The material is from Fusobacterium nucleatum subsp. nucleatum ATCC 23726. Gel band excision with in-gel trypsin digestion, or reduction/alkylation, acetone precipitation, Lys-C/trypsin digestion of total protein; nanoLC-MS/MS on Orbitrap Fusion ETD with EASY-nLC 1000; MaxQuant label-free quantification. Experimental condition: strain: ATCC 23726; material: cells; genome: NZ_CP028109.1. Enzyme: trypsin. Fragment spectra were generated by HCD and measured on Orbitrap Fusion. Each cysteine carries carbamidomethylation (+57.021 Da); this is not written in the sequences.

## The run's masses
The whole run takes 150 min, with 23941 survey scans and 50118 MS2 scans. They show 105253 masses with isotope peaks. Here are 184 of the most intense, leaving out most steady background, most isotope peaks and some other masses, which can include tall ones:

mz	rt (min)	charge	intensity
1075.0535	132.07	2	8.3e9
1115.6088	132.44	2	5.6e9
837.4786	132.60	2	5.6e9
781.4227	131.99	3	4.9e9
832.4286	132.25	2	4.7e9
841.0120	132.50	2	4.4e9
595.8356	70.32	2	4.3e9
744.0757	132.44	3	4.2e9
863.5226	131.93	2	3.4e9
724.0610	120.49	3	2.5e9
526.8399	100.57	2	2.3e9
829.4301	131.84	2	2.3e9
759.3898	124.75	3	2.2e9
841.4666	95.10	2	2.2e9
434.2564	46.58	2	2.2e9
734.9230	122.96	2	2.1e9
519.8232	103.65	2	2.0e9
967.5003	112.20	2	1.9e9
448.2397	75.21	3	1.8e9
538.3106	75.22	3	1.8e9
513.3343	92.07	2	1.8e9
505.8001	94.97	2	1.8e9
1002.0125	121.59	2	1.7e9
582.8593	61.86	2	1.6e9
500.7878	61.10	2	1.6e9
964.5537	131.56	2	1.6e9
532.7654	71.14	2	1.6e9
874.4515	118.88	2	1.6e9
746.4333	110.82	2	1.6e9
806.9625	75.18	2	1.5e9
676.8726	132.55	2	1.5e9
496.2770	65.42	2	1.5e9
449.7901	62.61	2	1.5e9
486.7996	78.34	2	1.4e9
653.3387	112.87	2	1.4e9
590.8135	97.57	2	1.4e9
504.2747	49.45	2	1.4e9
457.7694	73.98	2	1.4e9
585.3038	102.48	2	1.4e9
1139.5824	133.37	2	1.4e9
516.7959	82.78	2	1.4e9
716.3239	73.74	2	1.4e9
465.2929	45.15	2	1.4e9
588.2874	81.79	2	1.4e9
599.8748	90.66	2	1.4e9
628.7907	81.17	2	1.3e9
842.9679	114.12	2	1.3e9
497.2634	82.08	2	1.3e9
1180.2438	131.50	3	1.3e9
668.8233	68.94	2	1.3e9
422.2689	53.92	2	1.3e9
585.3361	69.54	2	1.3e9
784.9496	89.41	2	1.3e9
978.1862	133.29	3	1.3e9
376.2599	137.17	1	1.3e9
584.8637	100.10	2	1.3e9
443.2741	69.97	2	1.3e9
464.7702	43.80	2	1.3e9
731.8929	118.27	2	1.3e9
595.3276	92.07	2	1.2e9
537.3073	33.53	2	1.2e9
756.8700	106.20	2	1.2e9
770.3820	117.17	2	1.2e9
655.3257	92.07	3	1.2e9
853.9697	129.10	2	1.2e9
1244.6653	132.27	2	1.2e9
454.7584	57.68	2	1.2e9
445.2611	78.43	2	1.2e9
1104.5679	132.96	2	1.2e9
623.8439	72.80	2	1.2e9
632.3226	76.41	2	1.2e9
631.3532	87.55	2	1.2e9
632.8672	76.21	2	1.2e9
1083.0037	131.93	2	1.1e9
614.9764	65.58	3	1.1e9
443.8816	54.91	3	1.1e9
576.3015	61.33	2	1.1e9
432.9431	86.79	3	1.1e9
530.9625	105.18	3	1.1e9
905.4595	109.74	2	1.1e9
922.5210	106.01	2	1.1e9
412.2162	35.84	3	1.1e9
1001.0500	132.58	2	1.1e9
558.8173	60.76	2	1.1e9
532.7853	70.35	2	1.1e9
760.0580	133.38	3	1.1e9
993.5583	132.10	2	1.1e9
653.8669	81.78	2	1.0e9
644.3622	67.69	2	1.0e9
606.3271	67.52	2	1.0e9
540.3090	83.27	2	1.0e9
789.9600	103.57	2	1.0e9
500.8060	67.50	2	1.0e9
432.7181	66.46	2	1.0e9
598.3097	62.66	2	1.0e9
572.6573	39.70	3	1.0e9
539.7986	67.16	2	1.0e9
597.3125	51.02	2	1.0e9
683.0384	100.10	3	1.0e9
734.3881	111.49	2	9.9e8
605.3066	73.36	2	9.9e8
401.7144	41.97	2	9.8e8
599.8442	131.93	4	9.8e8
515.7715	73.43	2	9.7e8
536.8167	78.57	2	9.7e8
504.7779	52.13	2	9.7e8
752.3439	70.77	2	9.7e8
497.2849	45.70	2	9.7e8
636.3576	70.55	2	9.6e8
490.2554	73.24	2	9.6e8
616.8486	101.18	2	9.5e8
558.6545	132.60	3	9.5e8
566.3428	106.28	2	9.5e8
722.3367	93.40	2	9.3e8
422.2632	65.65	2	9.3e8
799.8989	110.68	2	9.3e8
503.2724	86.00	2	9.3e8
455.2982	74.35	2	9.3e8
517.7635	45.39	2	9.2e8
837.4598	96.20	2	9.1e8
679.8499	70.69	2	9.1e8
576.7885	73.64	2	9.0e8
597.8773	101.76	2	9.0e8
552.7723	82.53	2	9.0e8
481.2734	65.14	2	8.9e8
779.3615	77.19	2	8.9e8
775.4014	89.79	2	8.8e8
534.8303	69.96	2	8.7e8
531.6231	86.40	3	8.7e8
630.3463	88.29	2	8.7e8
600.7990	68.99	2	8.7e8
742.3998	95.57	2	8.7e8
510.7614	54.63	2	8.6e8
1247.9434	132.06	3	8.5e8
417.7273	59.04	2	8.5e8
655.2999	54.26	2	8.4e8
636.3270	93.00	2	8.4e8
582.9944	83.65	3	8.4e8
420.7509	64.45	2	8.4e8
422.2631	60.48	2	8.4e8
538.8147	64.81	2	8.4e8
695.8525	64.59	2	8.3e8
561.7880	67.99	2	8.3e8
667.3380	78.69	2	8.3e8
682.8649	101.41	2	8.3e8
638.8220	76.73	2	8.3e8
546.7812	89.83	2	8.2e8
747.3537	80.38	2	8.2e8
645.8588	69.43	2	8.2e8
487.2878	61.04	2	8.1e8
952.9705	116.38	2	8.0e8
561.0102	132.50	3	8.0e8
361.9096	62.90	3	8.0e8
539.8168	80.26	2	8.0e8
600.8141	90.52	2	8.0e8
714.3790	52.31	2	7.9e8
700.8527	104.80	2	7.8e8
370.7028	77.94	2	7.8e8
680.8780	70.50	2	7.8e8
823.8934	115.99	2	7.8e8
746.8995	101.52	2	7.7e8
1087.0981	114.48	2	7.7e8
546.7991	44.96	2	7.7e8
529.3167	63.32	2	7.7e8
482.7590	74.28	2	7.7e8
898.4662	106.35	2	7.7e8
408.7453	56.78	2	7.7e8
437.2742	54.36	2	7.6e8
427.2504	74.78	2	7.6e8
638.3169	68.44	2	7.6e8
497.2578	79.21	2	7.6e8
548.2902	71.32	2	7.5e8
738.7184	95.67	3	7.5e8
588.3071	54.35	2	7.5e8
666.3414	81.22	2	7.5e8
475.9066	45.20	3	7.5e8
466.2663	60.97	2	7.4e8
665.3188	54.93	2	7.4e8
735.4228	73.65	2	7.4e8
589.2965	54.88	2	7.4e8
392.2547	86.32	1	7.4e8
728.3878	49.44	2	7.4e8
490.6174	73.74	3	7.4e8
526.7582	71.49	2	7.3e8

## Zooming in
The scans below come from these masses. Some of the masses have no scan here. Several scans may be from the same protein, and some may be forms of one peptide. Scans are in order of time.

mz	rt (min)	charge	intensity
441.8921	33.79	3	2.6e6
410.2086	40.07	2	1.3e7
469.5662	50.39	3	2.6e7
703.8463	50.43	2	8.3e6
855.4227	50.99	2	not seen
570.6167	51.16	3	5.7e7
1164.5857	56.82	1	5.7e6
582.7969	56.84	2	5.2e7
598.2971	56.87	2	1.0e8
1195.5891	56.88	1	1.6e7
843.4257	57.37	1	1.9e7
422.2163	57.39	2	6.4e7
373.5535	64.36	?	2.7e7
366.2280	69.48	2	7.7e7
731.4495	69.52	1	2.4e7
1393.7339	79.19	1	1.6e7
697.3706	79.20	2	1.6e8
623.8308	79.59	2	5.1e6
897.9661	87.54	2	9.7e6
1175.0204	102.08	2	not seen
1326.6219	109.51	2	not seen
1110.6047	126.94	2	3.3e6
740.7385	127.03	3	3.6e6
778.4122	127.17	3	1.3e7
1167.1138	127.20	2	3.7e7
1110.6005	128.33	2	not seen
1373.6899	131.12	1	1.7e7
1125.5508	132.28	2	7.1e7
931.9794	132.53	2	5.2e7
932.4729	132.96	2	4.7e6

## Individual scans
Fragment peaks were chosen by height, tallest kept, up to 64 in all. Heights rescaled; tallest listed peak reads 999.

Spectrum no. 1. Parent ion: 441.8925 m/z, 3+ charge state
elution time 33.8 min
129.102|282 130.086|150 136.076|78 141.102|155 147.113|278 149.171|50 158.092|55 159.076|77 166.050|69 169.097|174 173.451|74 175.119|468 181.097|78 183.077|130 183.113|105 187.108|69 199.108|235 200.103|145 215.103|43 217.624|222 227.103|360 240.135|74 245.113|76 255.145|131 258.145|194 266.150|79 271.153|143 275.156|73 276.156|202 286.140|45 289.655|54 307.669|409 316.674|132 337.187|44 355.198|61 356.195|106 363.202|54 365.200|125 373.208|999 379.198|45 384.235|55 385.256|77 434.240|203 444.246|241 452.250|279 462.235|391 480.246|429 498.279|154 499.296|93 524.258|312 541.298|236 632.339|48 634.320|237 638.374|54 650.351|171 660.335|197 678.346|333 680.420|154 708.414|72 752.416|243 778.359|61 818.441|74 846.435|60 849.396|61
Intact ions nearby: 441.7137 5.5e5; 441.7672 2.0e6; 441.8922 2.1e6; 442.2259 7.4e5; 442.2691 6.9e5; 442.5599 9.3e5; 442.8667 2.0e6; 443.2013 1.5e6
Top hit: none found

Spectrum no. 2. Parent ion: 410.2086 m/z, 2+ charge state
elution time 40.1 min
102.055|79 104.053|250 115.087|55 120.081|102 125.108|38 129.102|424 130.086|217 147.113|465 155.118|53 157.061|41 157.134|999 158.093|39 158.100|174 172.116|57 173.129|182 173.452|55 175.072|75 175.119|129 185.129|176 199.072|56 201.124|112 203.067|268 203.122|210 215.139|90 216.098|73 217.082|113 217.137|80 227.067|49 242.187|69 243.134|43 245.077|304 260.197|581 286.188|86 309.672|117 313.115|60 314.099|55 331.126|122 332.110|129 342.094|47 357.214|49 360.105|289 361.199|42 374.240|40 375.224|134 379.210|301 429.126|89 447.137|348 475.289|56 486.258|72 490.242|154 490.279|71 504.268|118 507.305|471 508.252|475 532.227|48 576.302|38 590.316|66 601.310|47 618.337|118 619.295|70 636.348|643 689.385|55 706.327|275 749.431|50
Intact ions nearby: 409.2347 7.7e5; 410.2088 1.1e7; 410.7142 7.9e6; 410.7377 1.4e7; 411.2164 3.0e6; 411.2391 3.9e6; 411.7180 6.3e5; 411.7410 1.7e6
Top hit: LSDEDLK
Probability correct: 95%
Other possibilities: ISDEDIK [5%]
These differ only by I and L, which have the same mass.
Protein: Protein translocase subunit SecA (secA, Q8RI93)
What each peak is (first sequence):
102.055 E immonium
129.102 y1-H2O
130.086 y1-NH3
147.113 y1
173.129 a2
201.124 b2
242.187 y2-H2O
260.197 y2
314.099 int. SDE-H2O
332.110 int. SDE
342.094 int. DED-H2O
357.214 y3-H2O
360.105 int. DED
375.224 y3
447.137 int. SDED
486.258 y4-H2O
504.268 y4
619.295 y5
706.327 y6

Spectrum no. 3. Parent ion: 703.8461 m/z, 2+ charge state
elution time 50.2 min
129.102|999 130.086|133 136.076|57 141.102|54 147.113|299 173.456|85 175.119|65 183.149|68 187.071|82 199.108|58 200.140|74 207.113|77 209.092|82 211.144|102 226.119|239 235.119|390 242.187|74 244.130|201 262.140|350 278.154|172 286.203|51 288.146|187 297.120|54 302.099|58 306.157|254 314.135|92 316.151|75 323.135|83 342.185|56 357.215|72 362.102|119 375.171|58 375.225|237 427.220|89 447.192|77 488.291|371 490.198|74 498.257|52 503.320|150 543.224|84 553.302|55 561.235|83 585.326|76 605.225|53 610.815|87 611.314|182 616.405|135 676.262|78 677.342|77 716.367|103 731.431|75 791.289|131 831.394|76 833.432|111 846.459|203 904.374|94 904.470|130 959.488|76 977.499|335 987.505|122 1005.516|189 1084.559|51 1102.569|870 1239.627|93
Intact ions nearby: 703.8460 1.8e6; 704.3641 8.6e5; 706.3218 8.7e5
Top hit: ADDKMDDIKLDK
Probability correct: 99%
Protein: Elongation factor P (efp, Q8R5X5)
What each peak is:
129.102 y1-H2O
130.086 y1-NH3
147.113 y1
187.071 b2
244.130 y2-H2O
262.140 y2
302.099 b3
357.215 y3-H2O
362.102 int. MDD
375.171 int. DKM
375.225 y3
490.198 int. DDKM
503.320 y4
543.224 b5-H2O
553.302 y9++
561.235 b5
610.815 y10++
616.405 y5
676.262 b6
731.431 y6
791.289 b7
846.459 y7
904.374 b8
959.488 y8-H2O
977.499 y8

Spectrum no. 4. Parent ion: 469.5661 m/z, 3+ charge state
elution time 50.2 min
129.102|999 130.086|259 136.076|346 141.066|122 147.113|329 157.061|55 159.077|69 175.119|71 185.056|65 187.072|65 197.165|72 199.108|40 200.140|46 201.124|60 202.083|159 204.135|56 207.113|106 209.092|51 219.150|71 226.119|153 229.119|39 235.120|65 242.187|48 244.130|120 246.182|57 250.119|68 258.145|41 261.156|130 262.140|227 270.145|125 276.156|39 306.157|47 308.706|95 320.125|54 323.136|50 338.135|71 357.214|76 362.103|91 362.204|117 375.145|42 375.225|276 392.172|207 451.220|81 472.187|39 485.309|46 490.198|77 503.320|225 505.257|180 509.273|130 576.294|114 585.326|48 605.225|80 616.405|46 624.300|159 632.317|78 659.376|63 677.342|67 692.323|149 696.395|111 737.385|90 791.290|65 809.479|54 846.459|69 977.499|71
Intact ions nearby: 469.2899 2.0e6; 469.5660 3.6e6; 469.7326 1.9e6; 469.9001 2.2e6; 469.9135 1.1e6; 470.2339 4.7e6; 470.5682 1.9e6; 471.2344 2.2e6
The same neutral mass as scan 3, at another charge and at about the same time. Shared peaks include that scan's b7, y1, y2, y3, y4, y5, y7 and y8.
Top hit: ADDKMDDIKLDK
Probability correct: 99%
Protein: Elongation factor P (efp, Q8R5X5)
What each peak is:
129.102 y1-H2O
130.086 y1-NH3
147.113 y1
159.077 a2
187.072 b2
244.130 y2-H2O
262.140 y2
308.706 y5++
357.214 y3-H2O
362.103 int. MDD
375.225 y3
485.309 y4-H2O
490.198 int. DDKM
503.320 y4
616.405 y5
791.290 b7
846.459 y7
977.499 y8
Probably co-isolated: SNIDFTGGK, 2+, precursor 469.73. Ions: b2 202.083, y2 204.135, y3 261.156, y4 362.204, y5 509.273, y6 624.300, y7 737.385

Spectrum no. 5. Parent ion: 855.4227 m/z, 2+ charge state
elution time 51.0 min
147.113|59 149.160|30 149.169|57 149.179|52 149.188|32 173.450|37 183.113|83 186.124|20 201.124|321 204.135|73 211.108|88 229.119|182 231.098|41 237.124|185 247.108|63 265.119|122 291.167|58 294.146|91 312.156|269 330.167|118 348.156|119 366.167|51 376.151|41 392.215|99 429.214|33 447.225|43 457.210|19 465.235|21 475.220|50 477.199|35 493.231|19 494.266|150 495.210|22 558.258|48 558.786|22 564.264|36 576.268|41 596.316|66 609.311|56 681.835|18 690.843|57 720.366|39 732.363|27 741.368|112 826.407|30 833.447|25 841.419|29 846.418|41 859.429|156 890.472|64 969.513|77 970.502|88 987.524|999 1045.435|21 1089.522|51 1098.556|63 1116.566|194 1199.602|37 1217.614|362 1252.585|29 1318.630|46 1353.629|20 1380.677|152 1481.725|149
Top hit: EVTYTEPGLRGDTSGK
Probability correct: 99%
Protein: Elongation factor P (efp, Q8R5X5)
What each peak is:
147.113 y1
186.124 y2-H2O
201.124 a2
204.135 y2
211.108 b2-H2O
229.119 b2
231.098 int. TE
237.124 int. TY-CO
247.108 int. TY-H2O
265.119 int. TY
291.167 y3
312.156 b3-H2O
330.167 b3
348.156 int. TYT-H2O
366.167 int. TYT
392.215 y4
465.235 a4
475.220 b4-H2O
493.231 b4
494.266 y10++
495.210 int. TYTE
558.786 y11++
564.264 y6
576.268 b5-H2O
596.316 int. PGLRGD
609.311 y12++
681.835 y13-H2O++
690.843 y13++
720.366 y7
732.363 y14-H2O++
741.368 y14++
833.447 y8
846.418 parent-H2O++
890.472 y9
969.513 y10-H2O
970.502 y10-NH3
987.524 y10
1098.556 y11-H2O
1116.566 y11
1199.602 y12-H2O
1217.614 y12
1318.630 b12
1380.677 y13
1481.725 y14

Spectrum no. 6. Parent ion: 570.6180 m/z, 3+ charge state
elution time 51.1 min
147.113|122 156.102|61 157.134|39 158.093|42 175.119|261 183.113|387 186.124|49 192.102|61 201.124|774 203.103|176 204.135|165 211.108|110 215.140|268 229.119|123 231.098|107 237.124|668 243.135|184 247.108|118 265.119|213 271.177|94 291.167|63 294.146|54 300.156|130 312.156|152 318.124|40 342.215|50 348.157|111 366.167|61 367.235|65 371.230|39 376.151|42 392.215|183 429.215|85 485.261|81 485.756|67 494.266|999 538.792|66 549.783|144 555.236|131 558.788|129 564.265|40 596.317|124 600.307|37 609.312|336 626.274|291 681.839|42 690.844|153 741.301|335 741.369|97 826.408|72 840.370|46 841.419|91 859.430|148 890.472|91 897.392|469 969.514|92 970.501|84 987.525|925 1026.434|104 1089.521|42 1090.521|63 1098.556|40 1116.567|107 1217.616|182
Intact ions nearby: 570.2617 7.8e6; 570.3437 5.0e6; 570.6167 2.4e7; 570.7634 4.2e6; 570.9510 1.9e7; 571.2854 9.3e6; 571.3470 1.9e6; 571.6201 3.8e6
The same neutral mass as scan 5, in a different charge state and at about the same time. Recurring here: scan 5's y10, y10++, y11, y11++, y12, y12++, y13++ and y14++.
Top hit: EVTYTEPGLRGDTSGK
Probability correct: 99%
Protein: Elongation factor P (efp, Q8R5X5)
What each peak is:
147.113 y1
186.124 y2-H2O
201.124 a2
203.103 int. TE-CO
204.135 y2
211.108 b2-H2O
229.119 b2
231.098 int. TE
237.124 int. TY-CO
247.108 int. TY-H2O
265.119 int. TY
291.167 y3
312.156 b3-H2O
348.157 int. TYT-H2O
366.167 int. TYT
392.215 y4
485.261 y10-H2O++
485.756 y10-NH3++
494.266 y10++
549.783 y11-H2O++
558.788 y11++
564.265 y6
596.317 int. PGLRGD
600.307 y12-H2O++
609.312 y12++
681.839 y13-H2O++
690.844 y13++
741.369 y14++
890.472 y9
969.514 y10-H2O
970.501 y10-NH3
987.525 y10
1098.556 y11-H2O
1116.567 y11
1217.616 y12
Probably co-isolated: LEGVDAGYCR, 2+, precursor 570.26. Ions: y1 175.119, b2 243.135, b3 300.156, y4 555.236, y5 626.274, y6 741.301, y7 840.370, y8 897.392, y9 1026.434

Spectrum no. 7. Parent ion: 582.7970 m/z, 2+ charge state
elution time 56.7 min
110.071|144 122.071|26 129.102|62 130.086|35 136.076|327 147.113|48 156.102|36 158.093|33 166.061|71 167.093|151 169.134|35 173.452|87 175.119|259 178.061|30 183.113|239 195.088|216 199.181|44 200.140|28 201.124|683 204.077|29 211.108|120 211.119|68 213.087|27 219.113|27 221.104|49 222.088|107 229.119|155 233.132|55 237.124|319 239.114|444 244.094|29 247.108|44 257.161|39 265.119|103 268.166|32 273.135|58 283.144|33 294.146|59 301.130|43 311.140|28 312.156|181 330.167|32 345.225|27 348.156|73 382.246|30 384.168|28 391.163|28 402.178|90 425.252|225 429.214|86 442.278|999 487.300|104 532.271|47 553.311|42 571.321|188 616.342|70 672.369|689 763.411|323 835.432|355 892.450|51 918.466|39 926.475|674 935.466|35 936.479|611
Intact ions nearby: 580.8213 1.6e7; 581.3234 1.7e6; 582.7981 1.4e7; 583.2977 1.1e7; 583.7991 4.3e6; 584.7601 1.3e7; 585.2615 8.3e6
Against scan 5, this peptide measures about 545.25 Da lighter. Shared peaks include scan 5's b2 and b3. Shifted by that mass: scan 5's y7 to 175.119 (y1 here), y9 to 345.225 (y3 here), y10 to 442.278 (y4 here), y11 to 571.321 (y5 here), y12 to 672.369 (y6 here).
Top hit: EVTYTEPGLR
Probability correct: 99%
Protein: Elongation factor P (efp, Q8R5X5)
What each peak is:
136.076 Y immonium
158.093 y1-NH3
175.119 y1
201.124 a2
211.108 b2-H2O
229.119 b2
237.124 int. TY-CO
247.108 int. TY-H2O
265.119 int. TY
268.166 int. PGL
312.156 b3-H2O
330.167 b3
345.225 y3
425.252 y4-NH3
442.278 y4
553.311 y5-H2O
571.321 y5
672.369 y6
835.432 y7
918.466 y8-H2O
936.479 y8

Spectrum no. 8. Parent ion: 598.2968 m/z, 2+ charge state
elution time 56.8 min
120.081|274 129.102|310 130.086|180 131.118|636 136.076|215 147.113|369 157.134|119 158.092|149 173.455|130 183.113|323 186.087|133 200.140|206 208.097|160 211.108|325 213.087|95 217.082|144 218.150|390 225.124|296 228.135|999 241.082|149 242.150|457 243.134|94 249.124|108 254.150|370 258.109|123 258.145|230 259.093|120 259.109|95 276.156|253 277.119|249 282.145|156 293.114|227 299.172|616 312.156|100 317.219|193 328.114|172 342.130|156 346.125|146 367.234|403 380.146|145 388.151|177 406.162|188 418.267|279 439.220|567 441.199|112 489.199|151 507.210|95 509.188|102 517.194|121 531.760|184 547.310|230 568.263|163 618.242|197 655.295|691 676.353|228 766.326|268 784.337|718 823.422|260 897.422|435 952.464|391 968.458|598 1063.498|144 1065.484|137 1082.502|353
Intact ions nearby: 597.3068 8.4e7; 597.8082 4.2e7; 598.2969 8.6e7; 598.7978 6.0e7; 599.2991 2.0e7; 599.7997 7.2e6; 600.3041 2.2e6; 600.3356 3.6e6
Top hit: INALESEYEK
Probability correct: 99%
Protein: Protein translocase subunit SecA (secA, Q8RI93)
What each peak is:
129.102 y1-H2O
130.086 y1-NH3
136.076 Y immonium
147.113 y1
158.092 int. NA-CO
186.087 int. NA
200.140 a2
211.108 b2-NH3
217.082 int. ES
225.124 int. LE-H2O
228.135 b2
243.134 int. LE
258.145 y2-H2O
276.156 y2
282.145 b3-NH3
293.114 int. EY
299.172 b3
328.114 int. ESE-H2O
346.125 int. ESE
380.146 int. SEY
439.220 y3
509.188 int. ESEY
568.263 y4
655.295 y5
766.326 y6-H2O
784.337 y6
897.422 y7
968.458 y8
1065.484 y9-NH3
1082.502 y9
Probably co-isolated: IQEFEETVAK, 2+, precursor 597.31. Ions: y2 218.150, b2 242.150, y3 317.219, y4 418.267, y5 547.310, y6 676.353, y7 823.422, y8 952.464

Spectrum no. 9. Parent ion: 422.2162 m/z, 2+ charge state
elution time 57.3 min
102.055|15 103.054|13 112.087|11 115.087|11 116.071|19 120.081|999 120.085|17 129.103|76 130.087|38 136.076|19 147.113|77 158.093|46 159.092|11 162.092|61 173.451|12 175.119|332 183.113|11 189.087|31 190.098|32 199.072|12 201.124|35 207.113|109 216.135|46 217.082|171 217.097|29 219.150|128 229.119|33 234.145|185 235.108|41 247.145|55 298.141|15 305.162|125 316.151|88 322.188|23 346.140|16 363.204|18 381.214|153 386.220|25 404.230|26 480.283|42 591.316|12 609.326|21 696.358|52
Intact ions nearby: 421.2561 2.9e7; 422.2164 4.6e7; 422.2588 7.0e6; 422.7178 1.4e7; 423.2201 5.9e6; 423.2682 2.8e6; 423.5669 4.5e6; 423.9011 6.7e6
Top hit: FSEVFSK
Probability correct: 99%
Protein: a variant or close relative of Protein translocase subunit SecA (secA, Q8RI93)
What each peak is:
102.055 E immonium
120.081 F immonium
129.103 y1-H2O
130.087 y1-NH3
147.113 y1
189.087 int. SE-CO
199.072 int. SE-H2O
201.124 int. EV-CO
207.113 a2
216.135 y2-H2O
217.082 int. SE
217.097 b2-H2O
219.150 int. VF-CO
229.119 int. EV
234.145 y2
235.108 b2
247.145 int. VF
298.141 int. SEV-H2O
316.151 int. SEV
346.140 b3-H2O
363.204 y3-H2O
381.214 y3
480.283 y4
591.316 y5-H2O
609.326 y5
696.358 y6

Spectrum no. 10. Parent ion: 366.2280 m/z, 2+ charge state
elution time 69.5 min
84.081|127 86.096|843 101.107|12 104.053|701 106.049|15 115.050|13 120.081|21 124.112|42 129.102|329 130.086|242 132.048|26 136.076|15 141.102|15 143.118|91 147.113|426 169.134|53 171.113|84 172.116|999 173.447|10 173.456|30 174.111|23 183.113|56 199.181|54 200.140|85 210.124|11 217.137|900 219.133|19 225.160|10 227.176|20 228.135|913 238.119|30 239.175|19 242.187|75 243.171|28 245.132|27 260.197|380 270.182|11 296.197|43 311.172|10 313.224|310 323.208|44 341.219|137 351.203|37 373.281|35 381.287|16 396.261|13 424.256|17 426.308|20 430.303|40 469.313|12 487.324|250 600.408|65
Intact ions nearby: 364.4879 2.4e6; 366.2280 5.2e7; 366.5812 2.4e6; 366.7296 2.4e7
Top hit: MIGGLLK
Probability correct: 99%
Protein: a variant or close relative of Protein translocase subunit SecA (secA, Q8RI93)
What each peak is:
84.081 K-NH3 immonium
86.096 L/I immonium
101.107 K immonium
104.053 M immonium
115.050 int. GG
129.102 y1-H2O
130.086 y1-NH3
143.118 int. IG-CO
147.113 y1
171.113 int. IG
199.181 int. LL-CO
217.137 a2
227.176 int. LL
228.135 int. IGG
242.187 y2-H2O
243.171 y2-NH3
245.132 b2
260.197 y2
341.219 int. IGGL
373.281 y3
430.303 y4
487.324 y5
600.408 y6

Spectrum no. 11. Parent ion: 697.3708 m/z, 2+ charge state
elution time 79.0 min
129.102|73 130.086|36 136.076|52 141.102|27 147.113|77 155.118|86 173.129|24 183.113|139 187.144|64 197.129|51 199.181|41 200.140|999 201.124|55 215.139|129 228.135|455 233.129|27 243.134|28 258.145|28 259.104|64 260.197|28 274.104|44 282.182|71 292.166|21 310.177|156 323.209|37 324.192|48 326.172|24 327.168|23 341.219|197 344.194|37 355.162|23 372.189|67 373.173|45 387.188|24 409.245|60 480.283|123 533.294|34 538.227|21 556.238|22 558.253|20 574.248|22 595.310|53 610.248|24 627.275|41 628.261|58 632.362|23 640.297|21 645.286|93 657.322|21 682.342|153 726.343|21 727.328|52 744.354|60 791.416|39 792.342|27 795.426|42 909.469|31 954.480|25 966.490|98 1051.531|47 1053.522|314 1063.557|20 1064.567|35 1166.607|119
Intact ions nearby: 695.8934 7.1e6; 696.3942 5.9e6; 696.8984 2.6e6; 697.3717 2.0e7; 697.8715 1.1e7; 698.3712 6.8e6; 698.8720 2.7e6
Top hit: NLISGNISDAVYK
Probability correct: 99%
Protein: Elongation factor P (efp, Q8R5X5)
What each peak is:
129.102 y1-H2O
130.086 y1-NH3
136.076 Y immonium
147.113 y1
173.129 int. IS-CO
183.113 int. IS-H2O
200.140 a2
201.124 int. IS
228.135 b2
258.145 int. ISG
259.104 int. SGN
274.104 int. SDA
292.166 y2-H2O
310.177 y2
323.209 b3-H2O
324.192 b3-NH3
341.219 b3
372.189 int. ISGN
373.173 int. SDAV
387.188 int. ISDA
409.245 y3
480.283 y4
595.310 y5
682.342 y6
795.426 y7
909.469 y8
966.490 y9
1053.522 y10
1166.607 y11

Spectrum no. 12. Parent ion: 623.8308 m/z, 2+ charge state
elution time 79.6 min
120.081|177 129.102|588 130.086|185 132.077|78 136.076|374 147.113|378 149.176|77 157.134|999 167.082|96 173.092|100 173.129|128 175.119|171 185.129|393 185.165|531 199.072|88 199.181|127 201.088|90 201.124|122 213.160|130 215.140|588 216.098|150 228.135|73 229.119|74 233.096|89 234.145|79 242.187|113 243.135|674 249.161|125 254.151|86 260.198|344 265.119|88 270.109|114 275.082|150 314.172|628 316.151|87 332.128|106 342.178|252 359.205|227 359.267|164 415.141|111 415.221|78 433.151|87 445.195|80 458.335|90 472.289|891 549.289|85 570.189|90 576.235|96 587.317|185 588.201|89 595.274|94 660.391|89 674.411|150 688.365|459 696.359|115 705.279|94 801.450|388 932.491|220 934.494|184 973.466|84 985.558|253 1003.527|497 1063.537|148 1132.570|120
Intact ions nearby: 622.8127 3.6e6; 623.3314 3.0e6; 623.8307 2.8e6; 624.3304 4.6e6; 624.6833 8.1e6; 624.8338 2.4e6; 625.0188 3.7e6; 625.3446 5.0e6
Top hit: unassigned

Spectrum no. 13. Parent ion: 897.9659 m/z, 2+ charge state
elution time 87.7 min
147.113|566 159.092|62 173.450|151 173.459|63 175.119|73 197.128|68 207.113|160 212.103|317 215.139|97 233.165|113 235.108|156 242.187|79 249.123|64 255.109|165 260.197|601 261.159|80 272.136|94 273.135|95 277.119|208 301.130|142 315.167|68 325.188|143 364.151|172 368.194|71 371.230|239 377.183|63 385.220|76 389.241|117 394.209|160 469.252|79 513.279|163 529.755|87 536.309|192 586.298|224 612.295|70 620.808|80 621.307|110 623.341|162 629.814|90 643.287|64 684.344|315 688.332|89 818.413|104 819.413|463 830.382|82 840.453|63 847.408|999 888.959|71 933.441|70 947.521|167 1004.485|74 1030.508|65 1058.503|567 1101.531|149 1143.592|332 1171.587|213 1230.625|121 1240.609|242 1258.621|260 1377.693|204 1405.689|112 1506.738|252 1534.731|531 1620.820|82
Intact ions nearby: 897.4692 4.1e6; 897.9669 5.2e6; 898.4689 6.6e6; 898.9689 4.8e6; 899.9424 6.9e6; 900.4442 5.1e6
Top hit: DRLQGNYPNLSFEIK with an M+1 precursor
Probability correct: 90%
Protein: Porphobilinogen deaminase (hemC, D5RAQ3)
What each peak is:
147.113 y1
207.113 int. SF-CO
212.103 int. PN
235.108 int. SF
242.187 y2-H2O
249.123 int. FE-CO
255.109 b2-NH3
260.197 y2
272.136 b2
277.119 int. FE
315.167 int. NLS
325.188 int. PNL
364.151 int. SFE
368.194 b3-NH3
371.230 y3-H2O
385.220 b3
389.241 y3
513.279 b4
529.755 b9++
536.309 y4
586.298 b10++
620.808 b11-H2O++
621.307 b11-NH3++
623.341 y5
629.814 b11++
684.344 b6
688.332 int. PNLSFE
819.413 a7
830.382 b7-NH3
847.408 b7
888.959 parent-NH3++
947.521 y8
1030.508 a9
1058.503 b9
1143.592 a10
1171.587 b10
1230.625 a11
1240.609 b11-H2O
1258.621 b11
1377.693 a12
1405.689 b12
1506.738 a13
1534.731 b13

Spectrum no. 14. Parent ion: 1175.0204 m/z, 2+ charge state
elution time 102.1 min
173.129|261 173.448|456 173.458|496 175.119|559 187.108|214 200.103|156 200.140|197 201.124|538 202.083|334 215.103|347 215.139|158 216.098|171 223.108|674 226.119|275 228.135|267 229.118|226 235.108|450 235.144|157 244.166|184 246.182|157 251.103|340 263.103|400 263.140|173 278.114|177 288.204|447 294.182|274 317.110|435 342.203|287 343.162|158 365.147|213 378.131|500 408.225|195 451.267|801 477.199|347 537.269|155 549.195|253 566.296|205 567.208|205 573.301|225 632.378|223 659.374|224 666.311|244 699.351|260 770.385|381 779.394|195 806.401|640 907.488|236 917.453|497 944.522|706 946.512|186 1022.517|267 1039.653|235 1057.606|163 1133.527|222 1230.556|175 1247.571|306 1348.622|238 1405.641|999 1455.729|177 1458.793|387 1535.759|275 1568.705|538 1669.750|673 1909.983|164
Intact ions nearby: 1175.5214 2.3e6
Top hit: SYNSDITYGTNSEFGFDYLR
Probability correct: 99%
Protein: Protein translocase subunit SecA (secA, Q8RI93)
What each peak is:
175.119 y1
223.108 a2
251.103 b2
288.204 y2
317.110 int. NSD
365.147 b3
451.267 y3
549.195 b5-H2O
566.296 y4
567.208 b5
770.385 y6
917.453 y7
1133.527 y9
1230.556 y10-NH3
1247.571 y10
1348.622 y11
1405.641 y12
1568.705 y13
1669.750 y14

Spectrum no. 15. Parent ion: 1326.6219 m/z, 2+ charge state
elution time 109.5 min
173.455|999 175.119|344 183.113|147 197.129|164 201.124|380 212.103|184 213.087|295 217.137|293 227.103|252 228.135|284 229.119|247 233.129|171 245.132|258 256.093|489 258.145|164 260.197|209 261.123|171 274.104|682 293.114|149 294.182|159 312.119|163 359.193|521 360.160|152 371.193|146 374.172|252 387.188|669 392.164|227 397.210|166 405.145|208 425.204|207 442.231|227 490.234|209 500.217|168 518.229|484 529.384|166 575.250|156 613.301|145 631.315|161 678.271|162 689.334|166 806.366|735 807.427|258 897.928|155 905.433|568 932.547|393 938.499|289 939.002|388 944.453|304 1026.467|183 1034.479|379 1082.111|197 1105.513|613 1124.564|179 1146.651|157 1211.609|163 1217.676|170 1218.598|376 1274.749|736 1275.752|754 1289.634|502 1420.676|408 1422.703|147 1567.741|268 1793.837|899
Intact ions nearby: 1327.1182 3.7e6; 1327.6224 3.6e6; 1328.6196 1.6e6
Top hit: GTDIMLGGNPEFMALAEVGSRDDEK
Probability correct: 99%
Protein: a variant or close relative of Protein translocase subunit SecA (secA, Q8RI93)
What each peak is:
228.135 int. LGG
256.093 b3-H2O
258.145 y2-H2O
274.104 b3
359.193 a4
360.160 int. DIM
374.172 int. PEF
387.188 b4
490.234 a5
500.217 b5-H2O
518.229 b5
613.301 b6-H2O
631.315 b6
689.334 int. PEFMAL
806.366 y7
905.433 y8
1034.479 y9
1105.513 y10
1218.598 y11
1289.634 y12
1420.676 y13
1567.741 y14
1793.837 y16

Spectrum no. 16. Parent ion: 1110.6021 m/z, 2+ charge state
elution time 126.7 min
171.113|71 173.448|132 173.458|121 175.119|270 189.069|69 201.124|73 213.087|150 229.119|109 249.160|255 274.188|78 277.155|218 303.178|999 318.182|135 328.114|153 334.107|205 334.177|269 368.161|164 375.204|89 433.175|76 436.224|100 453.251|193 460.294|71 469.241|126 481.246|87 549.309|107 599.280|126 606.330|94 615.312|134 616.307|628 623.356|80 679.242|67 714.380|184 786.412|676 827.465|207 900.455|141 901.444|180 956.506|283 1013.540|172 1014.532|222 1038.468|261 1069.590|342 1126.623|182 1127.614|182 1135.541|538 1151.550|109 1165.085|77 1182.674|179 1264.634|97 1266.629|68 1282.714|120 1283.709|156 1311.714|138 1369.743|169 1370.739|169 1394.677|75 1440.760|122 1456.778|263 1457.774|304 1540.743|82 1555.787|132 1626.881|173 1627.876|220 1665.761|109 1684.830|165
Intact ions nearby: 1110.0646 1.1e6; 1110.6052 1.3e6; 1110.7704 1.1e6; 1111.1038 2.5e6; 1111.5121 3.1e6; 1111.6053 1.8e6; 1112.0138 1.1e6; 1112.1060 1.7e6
Top hit: LYGFLGLSSGVILNGLPTDQR
Probability correct: 99%
Protein: Protein translocase subunit SecA (secA, Q8RI93)
What each peak is:
175.119 y1
249.160 a2
277.155 b2
303.178 y2
318.182 int. GFL
334.177 b3
368.161 int. YGF
375.204 int. GFLG
453.251 a4
481.246 b4
599.280 y5-NH3
616.307 y5
786.412 y7
900.455 y8
1013.540 y9
1126.623 y10
1282.714 y12
1283.709 y12 M+1
1369.743 y13
1370.739 y13 M+1
1456.778 y14
1457.774 y14 M+1
1626.881 y16
1627.876 y16 M+1

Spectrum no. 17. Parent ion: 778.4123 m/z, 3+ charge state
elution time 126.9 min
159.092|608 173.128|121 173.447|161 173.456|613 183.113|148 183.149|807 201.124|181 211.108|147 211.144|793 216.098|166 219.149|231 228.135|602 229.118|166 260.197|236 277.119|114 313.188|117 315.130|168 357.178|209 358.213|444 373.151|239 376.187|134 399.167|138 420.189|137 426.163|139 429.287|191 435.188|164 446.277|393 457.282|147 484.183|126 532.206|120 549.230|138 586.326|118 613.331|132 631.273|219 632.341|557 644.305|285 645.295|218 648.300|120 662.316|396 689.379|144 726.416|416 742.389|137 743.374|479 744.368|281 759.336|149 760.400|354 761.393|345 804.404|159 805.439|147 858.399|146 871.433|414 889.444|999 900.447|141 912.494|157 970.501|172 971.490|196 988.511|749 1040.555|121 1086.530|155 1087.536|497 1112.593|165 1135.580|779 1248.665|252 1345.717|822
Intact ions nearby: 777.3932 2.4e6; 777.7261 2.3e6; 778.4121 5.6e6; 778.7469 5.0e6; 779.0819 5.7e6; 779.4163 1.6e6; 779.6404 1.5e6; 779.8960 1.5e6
Top hit: INTGFEVQVPLFVEQGEWIK
Probability correct: 99%
Protein: Elongation factor P (efp, Q8R5X5)
What each peak is:
159.092 W immonium
183.149 int. PL-CO
201.124 int. EV-CO
211.108 b2-NH3
211.144 int. PL
216.098 int. NT
228.135 b2
229.118 int. EV
260.197 y2
277.119 int. FE
315.130 int. EQG
357.178 int. EVQ
358.213 int. PLF
373.151 int. GEW
376.187 int. FEV
420.189 int. NTGF
435.188 int. TGFE
446.277 y3
457.282 int. VPLF
586.326 int. PLFVE
632.341 y5
644.305 b6-H2O
645.295 b6-NH3
662.316 b6
742.389 y6-H2O
743.374 b7-H2O
760.400 y6
871.433 b8-H2O
889.444 b8
970.501 b9-H2O
971.490 b9-NH3
988.511 b9
1135.580 y9
1248.665 y10
1345.717 b12

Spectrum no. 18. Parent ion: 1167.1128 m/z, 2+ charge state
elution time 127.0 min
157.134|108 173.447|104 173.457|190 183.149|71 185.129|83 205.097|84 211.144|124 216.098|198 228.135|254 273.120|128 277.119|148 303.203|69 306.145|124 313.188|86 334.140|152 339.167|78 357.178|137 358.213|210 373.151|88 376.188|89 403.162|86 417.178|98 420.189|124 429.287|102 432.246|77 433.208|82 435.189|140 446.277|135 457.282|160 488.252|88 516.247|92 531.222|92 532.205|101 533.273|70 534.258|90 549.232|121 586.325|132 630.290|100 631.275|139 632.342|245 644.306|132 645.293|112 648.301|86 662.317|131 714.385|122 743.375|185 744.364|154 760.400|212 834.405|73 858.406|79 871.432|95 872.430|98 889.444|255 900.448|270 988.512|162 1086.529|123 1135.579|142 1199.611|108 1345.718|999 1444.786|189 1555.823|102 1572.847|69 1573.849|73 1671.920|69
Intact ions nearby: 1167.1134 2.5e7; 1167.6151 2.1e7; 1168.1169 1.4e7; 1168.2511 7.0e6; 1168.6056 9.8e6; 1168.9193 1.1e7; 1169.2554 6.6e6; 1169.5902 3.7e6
The same neutral mass as scan 17, at another charge and at about the same time. The peaks in common include that scan's b6, b8, b9, b12, y3, y5, y6 and y9.
Top hit: INTGFEVQVPLFVEQGEWIK
Probability correct: 99%
Protein: Elongation factor P (efp, Q8R5X5)
What each peak is:
183.149 int. PL-CO
205.097 int. GF
211.144 int. PL
216.098 int. NT
228.135 b2
273.120 int. NTG
277.119 int. FE
306.145 int. TGF
334.140 int. GFE
339.167 int. EVQ-H2O
357.178 int. EVQ
358.213 int. PLF
373.151 int. GEW
376.188 int. FEV
420.189 int. NTGF
433.208 int. GFEV
435.189 int. TGFE
446.277 y3
457.282 int. VPLF
516.247 b5-NH3
533.273 b5
586.325 int. PLFVE
632.342 y5
644.306 b6-H2O
645.293 b6-NH3
662.317 b6
714.385 y12-NH3++
743.375 b7-H2O
744.364 b7-NH3
760.400 y6
871.432 b8-H2O
872.430 b8-H2O M+1
889.444 b8
988.512 b9
1135.579 y9
1345.718 b12
1444.786 b13
1555.823 b14-H2O
1572.847 y13
1573.849 y13 M+1
1671.920 y14

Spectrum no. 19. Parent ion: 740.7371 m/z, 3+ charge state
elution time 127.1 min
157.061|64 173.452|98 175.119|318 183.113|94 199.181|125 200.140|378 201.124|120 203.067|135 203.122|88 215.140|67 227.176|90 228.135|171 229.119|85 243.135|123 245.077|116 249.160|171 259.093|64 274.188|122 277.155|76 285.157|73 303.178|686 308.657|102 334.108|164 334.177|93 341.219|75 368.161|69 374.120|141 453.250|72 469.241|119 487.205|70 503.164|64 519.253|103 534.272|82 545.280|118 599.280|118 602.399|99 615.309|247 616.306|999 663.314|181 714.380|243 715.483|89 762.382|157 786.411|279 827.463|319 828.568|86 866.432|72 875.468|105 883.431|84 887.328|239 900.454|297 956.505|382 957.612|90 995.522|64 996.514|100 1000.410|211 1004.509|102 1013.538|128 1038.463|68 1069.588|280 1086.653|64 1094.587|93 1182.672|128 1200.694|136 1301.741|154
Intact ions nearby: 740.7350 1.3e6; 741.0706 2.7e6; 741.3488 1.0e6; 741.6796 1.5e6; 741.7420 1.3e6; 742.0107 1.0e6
Same neutral mass as scan 16, at another charge and at about the same time. Shared peaks include that scan's b2, b3, y1, y2, y5, y7, y8 and y9.
Top hit: LYGFLGLSSGVILNGLPTDQR
Probability correct: 99%
Protein: Protein translocase subunit SecA (secA, Q8RI93)
What each peak is:
175.119 y1
249.160 a2
277.155 b2
285.157 int. LNG
303.178 y2
308.657 y5++
334.177 b3
341.219 int. ILN
368.161 int. YGF
519.253 y4
599.280 y5-NH3
616.306 y5
786.411 y7
883.431 y8-NH3
900.454 y8
995.522 b10
996.514 y9-NH3
1013.538 y9
1094.587 b11

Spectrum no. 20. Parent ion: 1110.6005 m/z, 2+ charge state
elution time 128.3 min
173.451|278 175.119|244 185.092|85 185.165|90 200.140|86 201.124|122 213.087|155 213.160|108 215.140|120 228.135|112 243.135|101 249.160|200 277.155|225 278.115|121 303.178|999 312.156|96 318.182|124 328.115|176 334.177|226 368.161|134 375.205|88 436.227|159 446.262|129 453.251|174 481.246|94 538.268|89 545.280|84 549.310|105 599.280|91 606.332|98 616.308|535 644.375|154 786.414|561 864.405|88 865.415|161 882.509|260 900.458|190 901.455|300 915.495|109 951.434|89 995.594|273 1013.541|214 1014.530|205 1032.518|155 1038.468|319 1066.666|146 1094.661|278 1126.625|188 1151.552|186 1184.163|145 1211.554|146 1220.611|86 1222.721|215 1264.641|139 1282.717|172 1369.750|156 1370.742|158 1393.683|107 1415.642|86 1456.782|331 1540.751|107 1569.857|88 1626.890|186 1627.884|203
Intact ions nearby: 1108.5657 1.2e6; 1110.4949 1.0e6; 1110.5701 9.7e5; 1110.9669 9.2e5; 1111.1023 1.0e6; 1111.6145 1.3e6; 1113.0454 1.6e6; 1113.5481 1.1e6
The same neutral mass as scan 19, in a different charge state. The peaks in common include that scan's b2, b3, y1, y2, y5, y7, y8 and y9.
Top hit: LYGFLGLSSGVILNGLPTDQR
Probability correct: 99%
Protein: Protein translocase subunit SecA (secA, Q8RI93)
What each peak is:
175.119 y1
185.165 int. VI-CO
200.140 int. LN-CO
201.124 int. LS
213.160 int. VI
228.135 int. LN
249.160 a2
277.155 b2
303.178 y2
318.182 int. GFL
334.177 b3
368.161 int. YGF
375.205 int. GFLG
453.251 a4
481.246 b4
599.280 y5-NH3
616.308 y5
786.414 y7
900.458 y8
1013.541 y9
1126.625 y10
1282.717 y12
1369.750 y13
1370.742 y13 M+1
1456.782 y14
1569.857 y15
1626.890 y16
1627.884 y16 M+1

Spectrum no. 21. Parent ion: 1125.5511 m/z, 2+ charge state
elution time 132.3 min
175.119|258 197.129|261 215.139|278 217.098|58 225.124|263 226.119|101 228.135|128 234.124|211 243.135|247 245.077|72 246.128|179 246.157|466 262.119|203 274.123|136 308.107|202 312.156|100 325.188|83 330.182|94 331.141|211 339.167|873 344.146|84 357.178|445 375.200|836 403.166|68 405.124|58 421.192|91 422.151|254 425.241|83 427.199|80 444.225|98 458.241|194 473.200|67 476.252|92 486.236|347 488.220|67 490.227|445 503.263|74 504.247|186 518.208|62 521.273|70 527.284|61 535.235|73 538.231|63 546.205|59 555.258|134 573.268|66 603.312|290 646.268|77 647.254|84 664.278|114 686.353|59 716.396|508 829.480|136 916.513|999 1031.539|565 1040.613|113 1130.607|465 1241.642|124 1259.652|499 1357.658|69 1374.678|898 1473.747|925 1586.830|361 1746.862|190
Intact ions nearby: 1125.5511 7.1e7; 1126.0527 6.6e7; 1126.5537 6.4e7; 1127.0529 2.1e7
Top hit: ELNFCIVDEVDSILIDEAR
Probability correct: 99%
Protein: Protein translocase subunit SecA (secA, Q8RI93)
What each peak is:
175.119 y1
215.139 a2
225.124 b2-H2O
228.135 int. LN
234.124 int. NF-CO
243.135 b2
245.077 int. DE
246.128 int. CI-CO
246.157 y2
262.119 int. NF
274.123 int. CI
308.107 int. FC
339.167 b3-H2O
344.146 int. VDE
357.178 b3
375.200 y3
421.192 int. FCI
422.151 int. NFC
473.200 y4-NH3
476.252 a4
486.236 b4-H2O
488.220 int. CIVD
490.227 y4
504.247 b4
535.235 int. LNFC
603.312 y5
646.268 b5-H2O
647.254 b5-NH3
664.278 b5
716.396 y6
829.480 y7
916.513 y8
1031.539 y9
1130.607 y10
1241.642 y11-H2O
1259.652 y11
1357.658 y12-NH3
1374.678 y12
1473.747 y13
1586.830 y14
1746.862 y15

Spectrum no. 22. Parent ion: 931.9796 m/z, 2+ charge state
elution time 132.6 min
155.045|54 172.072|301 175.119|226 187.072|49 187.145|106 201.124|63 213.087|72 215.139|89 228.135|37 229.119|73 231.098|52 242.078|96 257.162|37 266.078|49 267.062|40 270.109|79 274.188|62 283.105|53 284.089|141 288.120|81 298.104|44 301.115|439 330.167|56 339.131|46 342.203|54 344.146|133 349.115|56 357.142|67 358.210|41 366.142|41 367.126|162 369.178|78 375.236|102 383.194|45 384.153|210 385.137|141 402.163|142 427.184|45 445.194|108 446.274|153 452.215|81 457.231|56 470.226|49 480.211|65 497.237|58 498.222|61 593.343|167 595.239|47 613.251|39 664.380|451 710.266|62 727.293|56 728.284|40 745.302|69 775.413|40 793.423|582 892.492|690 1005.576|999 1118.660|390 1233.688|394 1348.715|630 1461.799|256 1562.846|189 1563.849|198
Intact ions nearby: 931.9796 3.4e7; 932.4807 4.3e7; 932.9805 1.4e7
Top hit: NGETLDDILVEAFATVR
Probability correct: 99%
Protein: Protein translocase subunit SecA (secA, Q8RI93)
What each peak is:
155.045 b2-NH3
172.072 b2
175.119 y1
187.072 int. GE
187.145 int. TL-CO
201.124 int. TV
213.087 int. ET-H2O
215.139 int. TL
229.119 int. LD
231.098 int. ET
257.162 y2-NH3
270.109 int. GET-H2O
274.188 y2
283.105 b3-H2O
284.089 b3-NH3
288.120 int. GET
301.115 b3
330.167 int. TLD
342.203 int. DIL
344.146 int. LDD
358.210 y3-NH3
375.236 y3
384.153 b4-H2O
385.137 b4-NH3
402.163 b4
445.194 int. TLDD
446.274 y4
457.231 int. LDDI
497.237 b5-H2O
498.222 b5-NH3
593.343 y5
613.251 b6-NH3
664.380 y6
727.293 b7-H2O
745.302 b7
775.413 y7-H2O
793.423 y7
892.492 y8
1005.576 y9
1118.660 y10
1233.688 y11
1348.715 y12
1461.799 y13
1562.846 y14
1563.849 y14 M+1

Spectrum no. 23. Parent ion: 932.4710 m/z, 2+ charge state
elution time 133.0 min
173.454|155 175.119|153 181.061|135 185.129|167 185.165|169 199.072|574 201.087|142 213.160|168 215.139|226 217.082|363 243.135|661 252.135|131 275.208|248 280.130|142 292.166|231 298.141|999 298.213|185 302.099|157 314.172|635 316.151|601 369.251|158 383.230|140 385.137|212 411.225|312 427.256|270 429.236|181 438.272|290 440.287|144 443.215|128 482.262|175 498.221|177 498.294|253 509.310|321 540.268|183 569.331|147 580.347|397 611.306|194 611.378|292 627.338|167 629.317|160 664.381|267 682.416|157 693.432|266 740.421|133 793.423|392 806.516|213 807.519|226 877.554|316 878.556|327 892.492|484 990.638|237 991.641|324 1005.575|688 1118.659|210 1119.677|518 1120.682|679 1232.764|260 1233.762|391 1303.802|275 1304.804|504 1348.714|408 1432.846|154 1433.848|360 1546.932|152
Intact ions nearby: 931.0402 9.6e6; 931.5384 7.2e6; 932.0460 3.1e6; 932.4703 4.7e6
Relative to scan 22, this peptide measures about 0.98 Da heavier. Shared peaks include scan 22's y1, y6, y7, y8, y9, y10 and y12. Moved by the same mass: that scan's b3 to 302.099.
Top hit: N[Deamidated]GETLDDILVEAFATVR
Probability correct: 98%
Protein: Protein translocase subunit SecA (secA, Q8RI93)
What each peak is:
175.119 y1
302.099 b3
385.137 b4-H2O
498.221 b5-H2O
664.381 y6
793.423 y7
892.492 y8
1005.575 y9
1118.659 y10
1348.714 y12

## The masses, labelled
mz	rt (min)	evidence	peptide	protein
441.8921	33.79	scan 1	no label	-
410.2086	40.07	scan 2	LSDEDLK	secA
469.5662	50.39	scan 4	ADDKMDDIKLDK	efp
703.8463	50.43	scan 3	ADDKMDDIKLDK	efp
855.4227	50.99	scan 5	EVTYTEPGLRGDTSGK	efp
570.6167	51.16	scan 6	EVTYTEPGLRGDTSGK	efp
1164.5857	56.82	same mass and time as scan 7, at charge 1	EVTYTEPGLR	efp
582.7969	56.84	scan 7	EVTYTEPGLR	efp
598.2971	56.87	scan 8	INALESEYEK	secA
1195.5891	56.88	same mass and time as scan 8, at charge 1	INALESEYEK	secA
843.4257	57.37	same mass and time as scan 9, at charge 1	FSEVFSK	a variant or close relative of secA
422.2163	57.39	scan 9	FSEVFSK	a variant or close relative of secA
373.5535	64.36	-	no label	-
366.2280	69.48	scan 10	MIGGLLK	a variant or close relative of secA
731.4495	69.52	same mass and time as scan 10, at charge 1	MIGGLLK	a variant or close relative of secA
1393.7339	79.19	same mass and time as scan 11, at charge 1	NLISGNISDAVYK	efp
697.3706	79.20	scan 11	NLISGNISDAVYK	efp
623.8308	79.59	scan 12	no label	-
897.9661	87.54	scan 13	DRLQGNYPNLSFEIK with an M+1 precursor	hemC
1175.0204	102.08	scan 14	SYNSDITYGTNSEFGFDYLR	secA
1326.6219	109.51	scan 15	GTDIMLGGNPEFMALAEVGSRDDEK	a variant or close relative of secA
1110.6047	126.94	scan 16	LYGFLGLSSGVILNGLPTDQR	secA
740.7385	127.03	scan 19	LYGFLGLSSGVILNGLPTDQR	secA
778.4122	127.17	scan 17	INTGFEVQVPLFVEQGEWIK	efp
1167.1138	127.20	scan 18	INTGFEVQVPLFVEQGEWIK	efp
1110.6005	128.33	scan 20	LYGFLGLSSGVILNGLPTDQR	secA
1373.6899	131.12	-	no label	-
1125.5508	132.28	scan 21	ELNFCIVDEVDSILIDEAR	secA
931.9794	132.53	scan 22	NGETLDDILVEAFATVR	secA
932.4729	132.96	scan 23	N[Deamidated]GETLDDILVEAFATVR	secA

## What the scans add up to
- Scans 2, 8, 9, 10, 14, 15, 16, 19, 20, 21, 22 and 23: 9 peptides of Protein translocase subunit SecA (secA, Q8RI93) or of its close relatives.
- Scans 3, 4, 5, 6, 7, 11, 17 and 18: 5 peptides of Elongation factor P (efp, Q8R5X5). These scans cover residues 43-67, 132-147 and 154-173 of its 187 residues.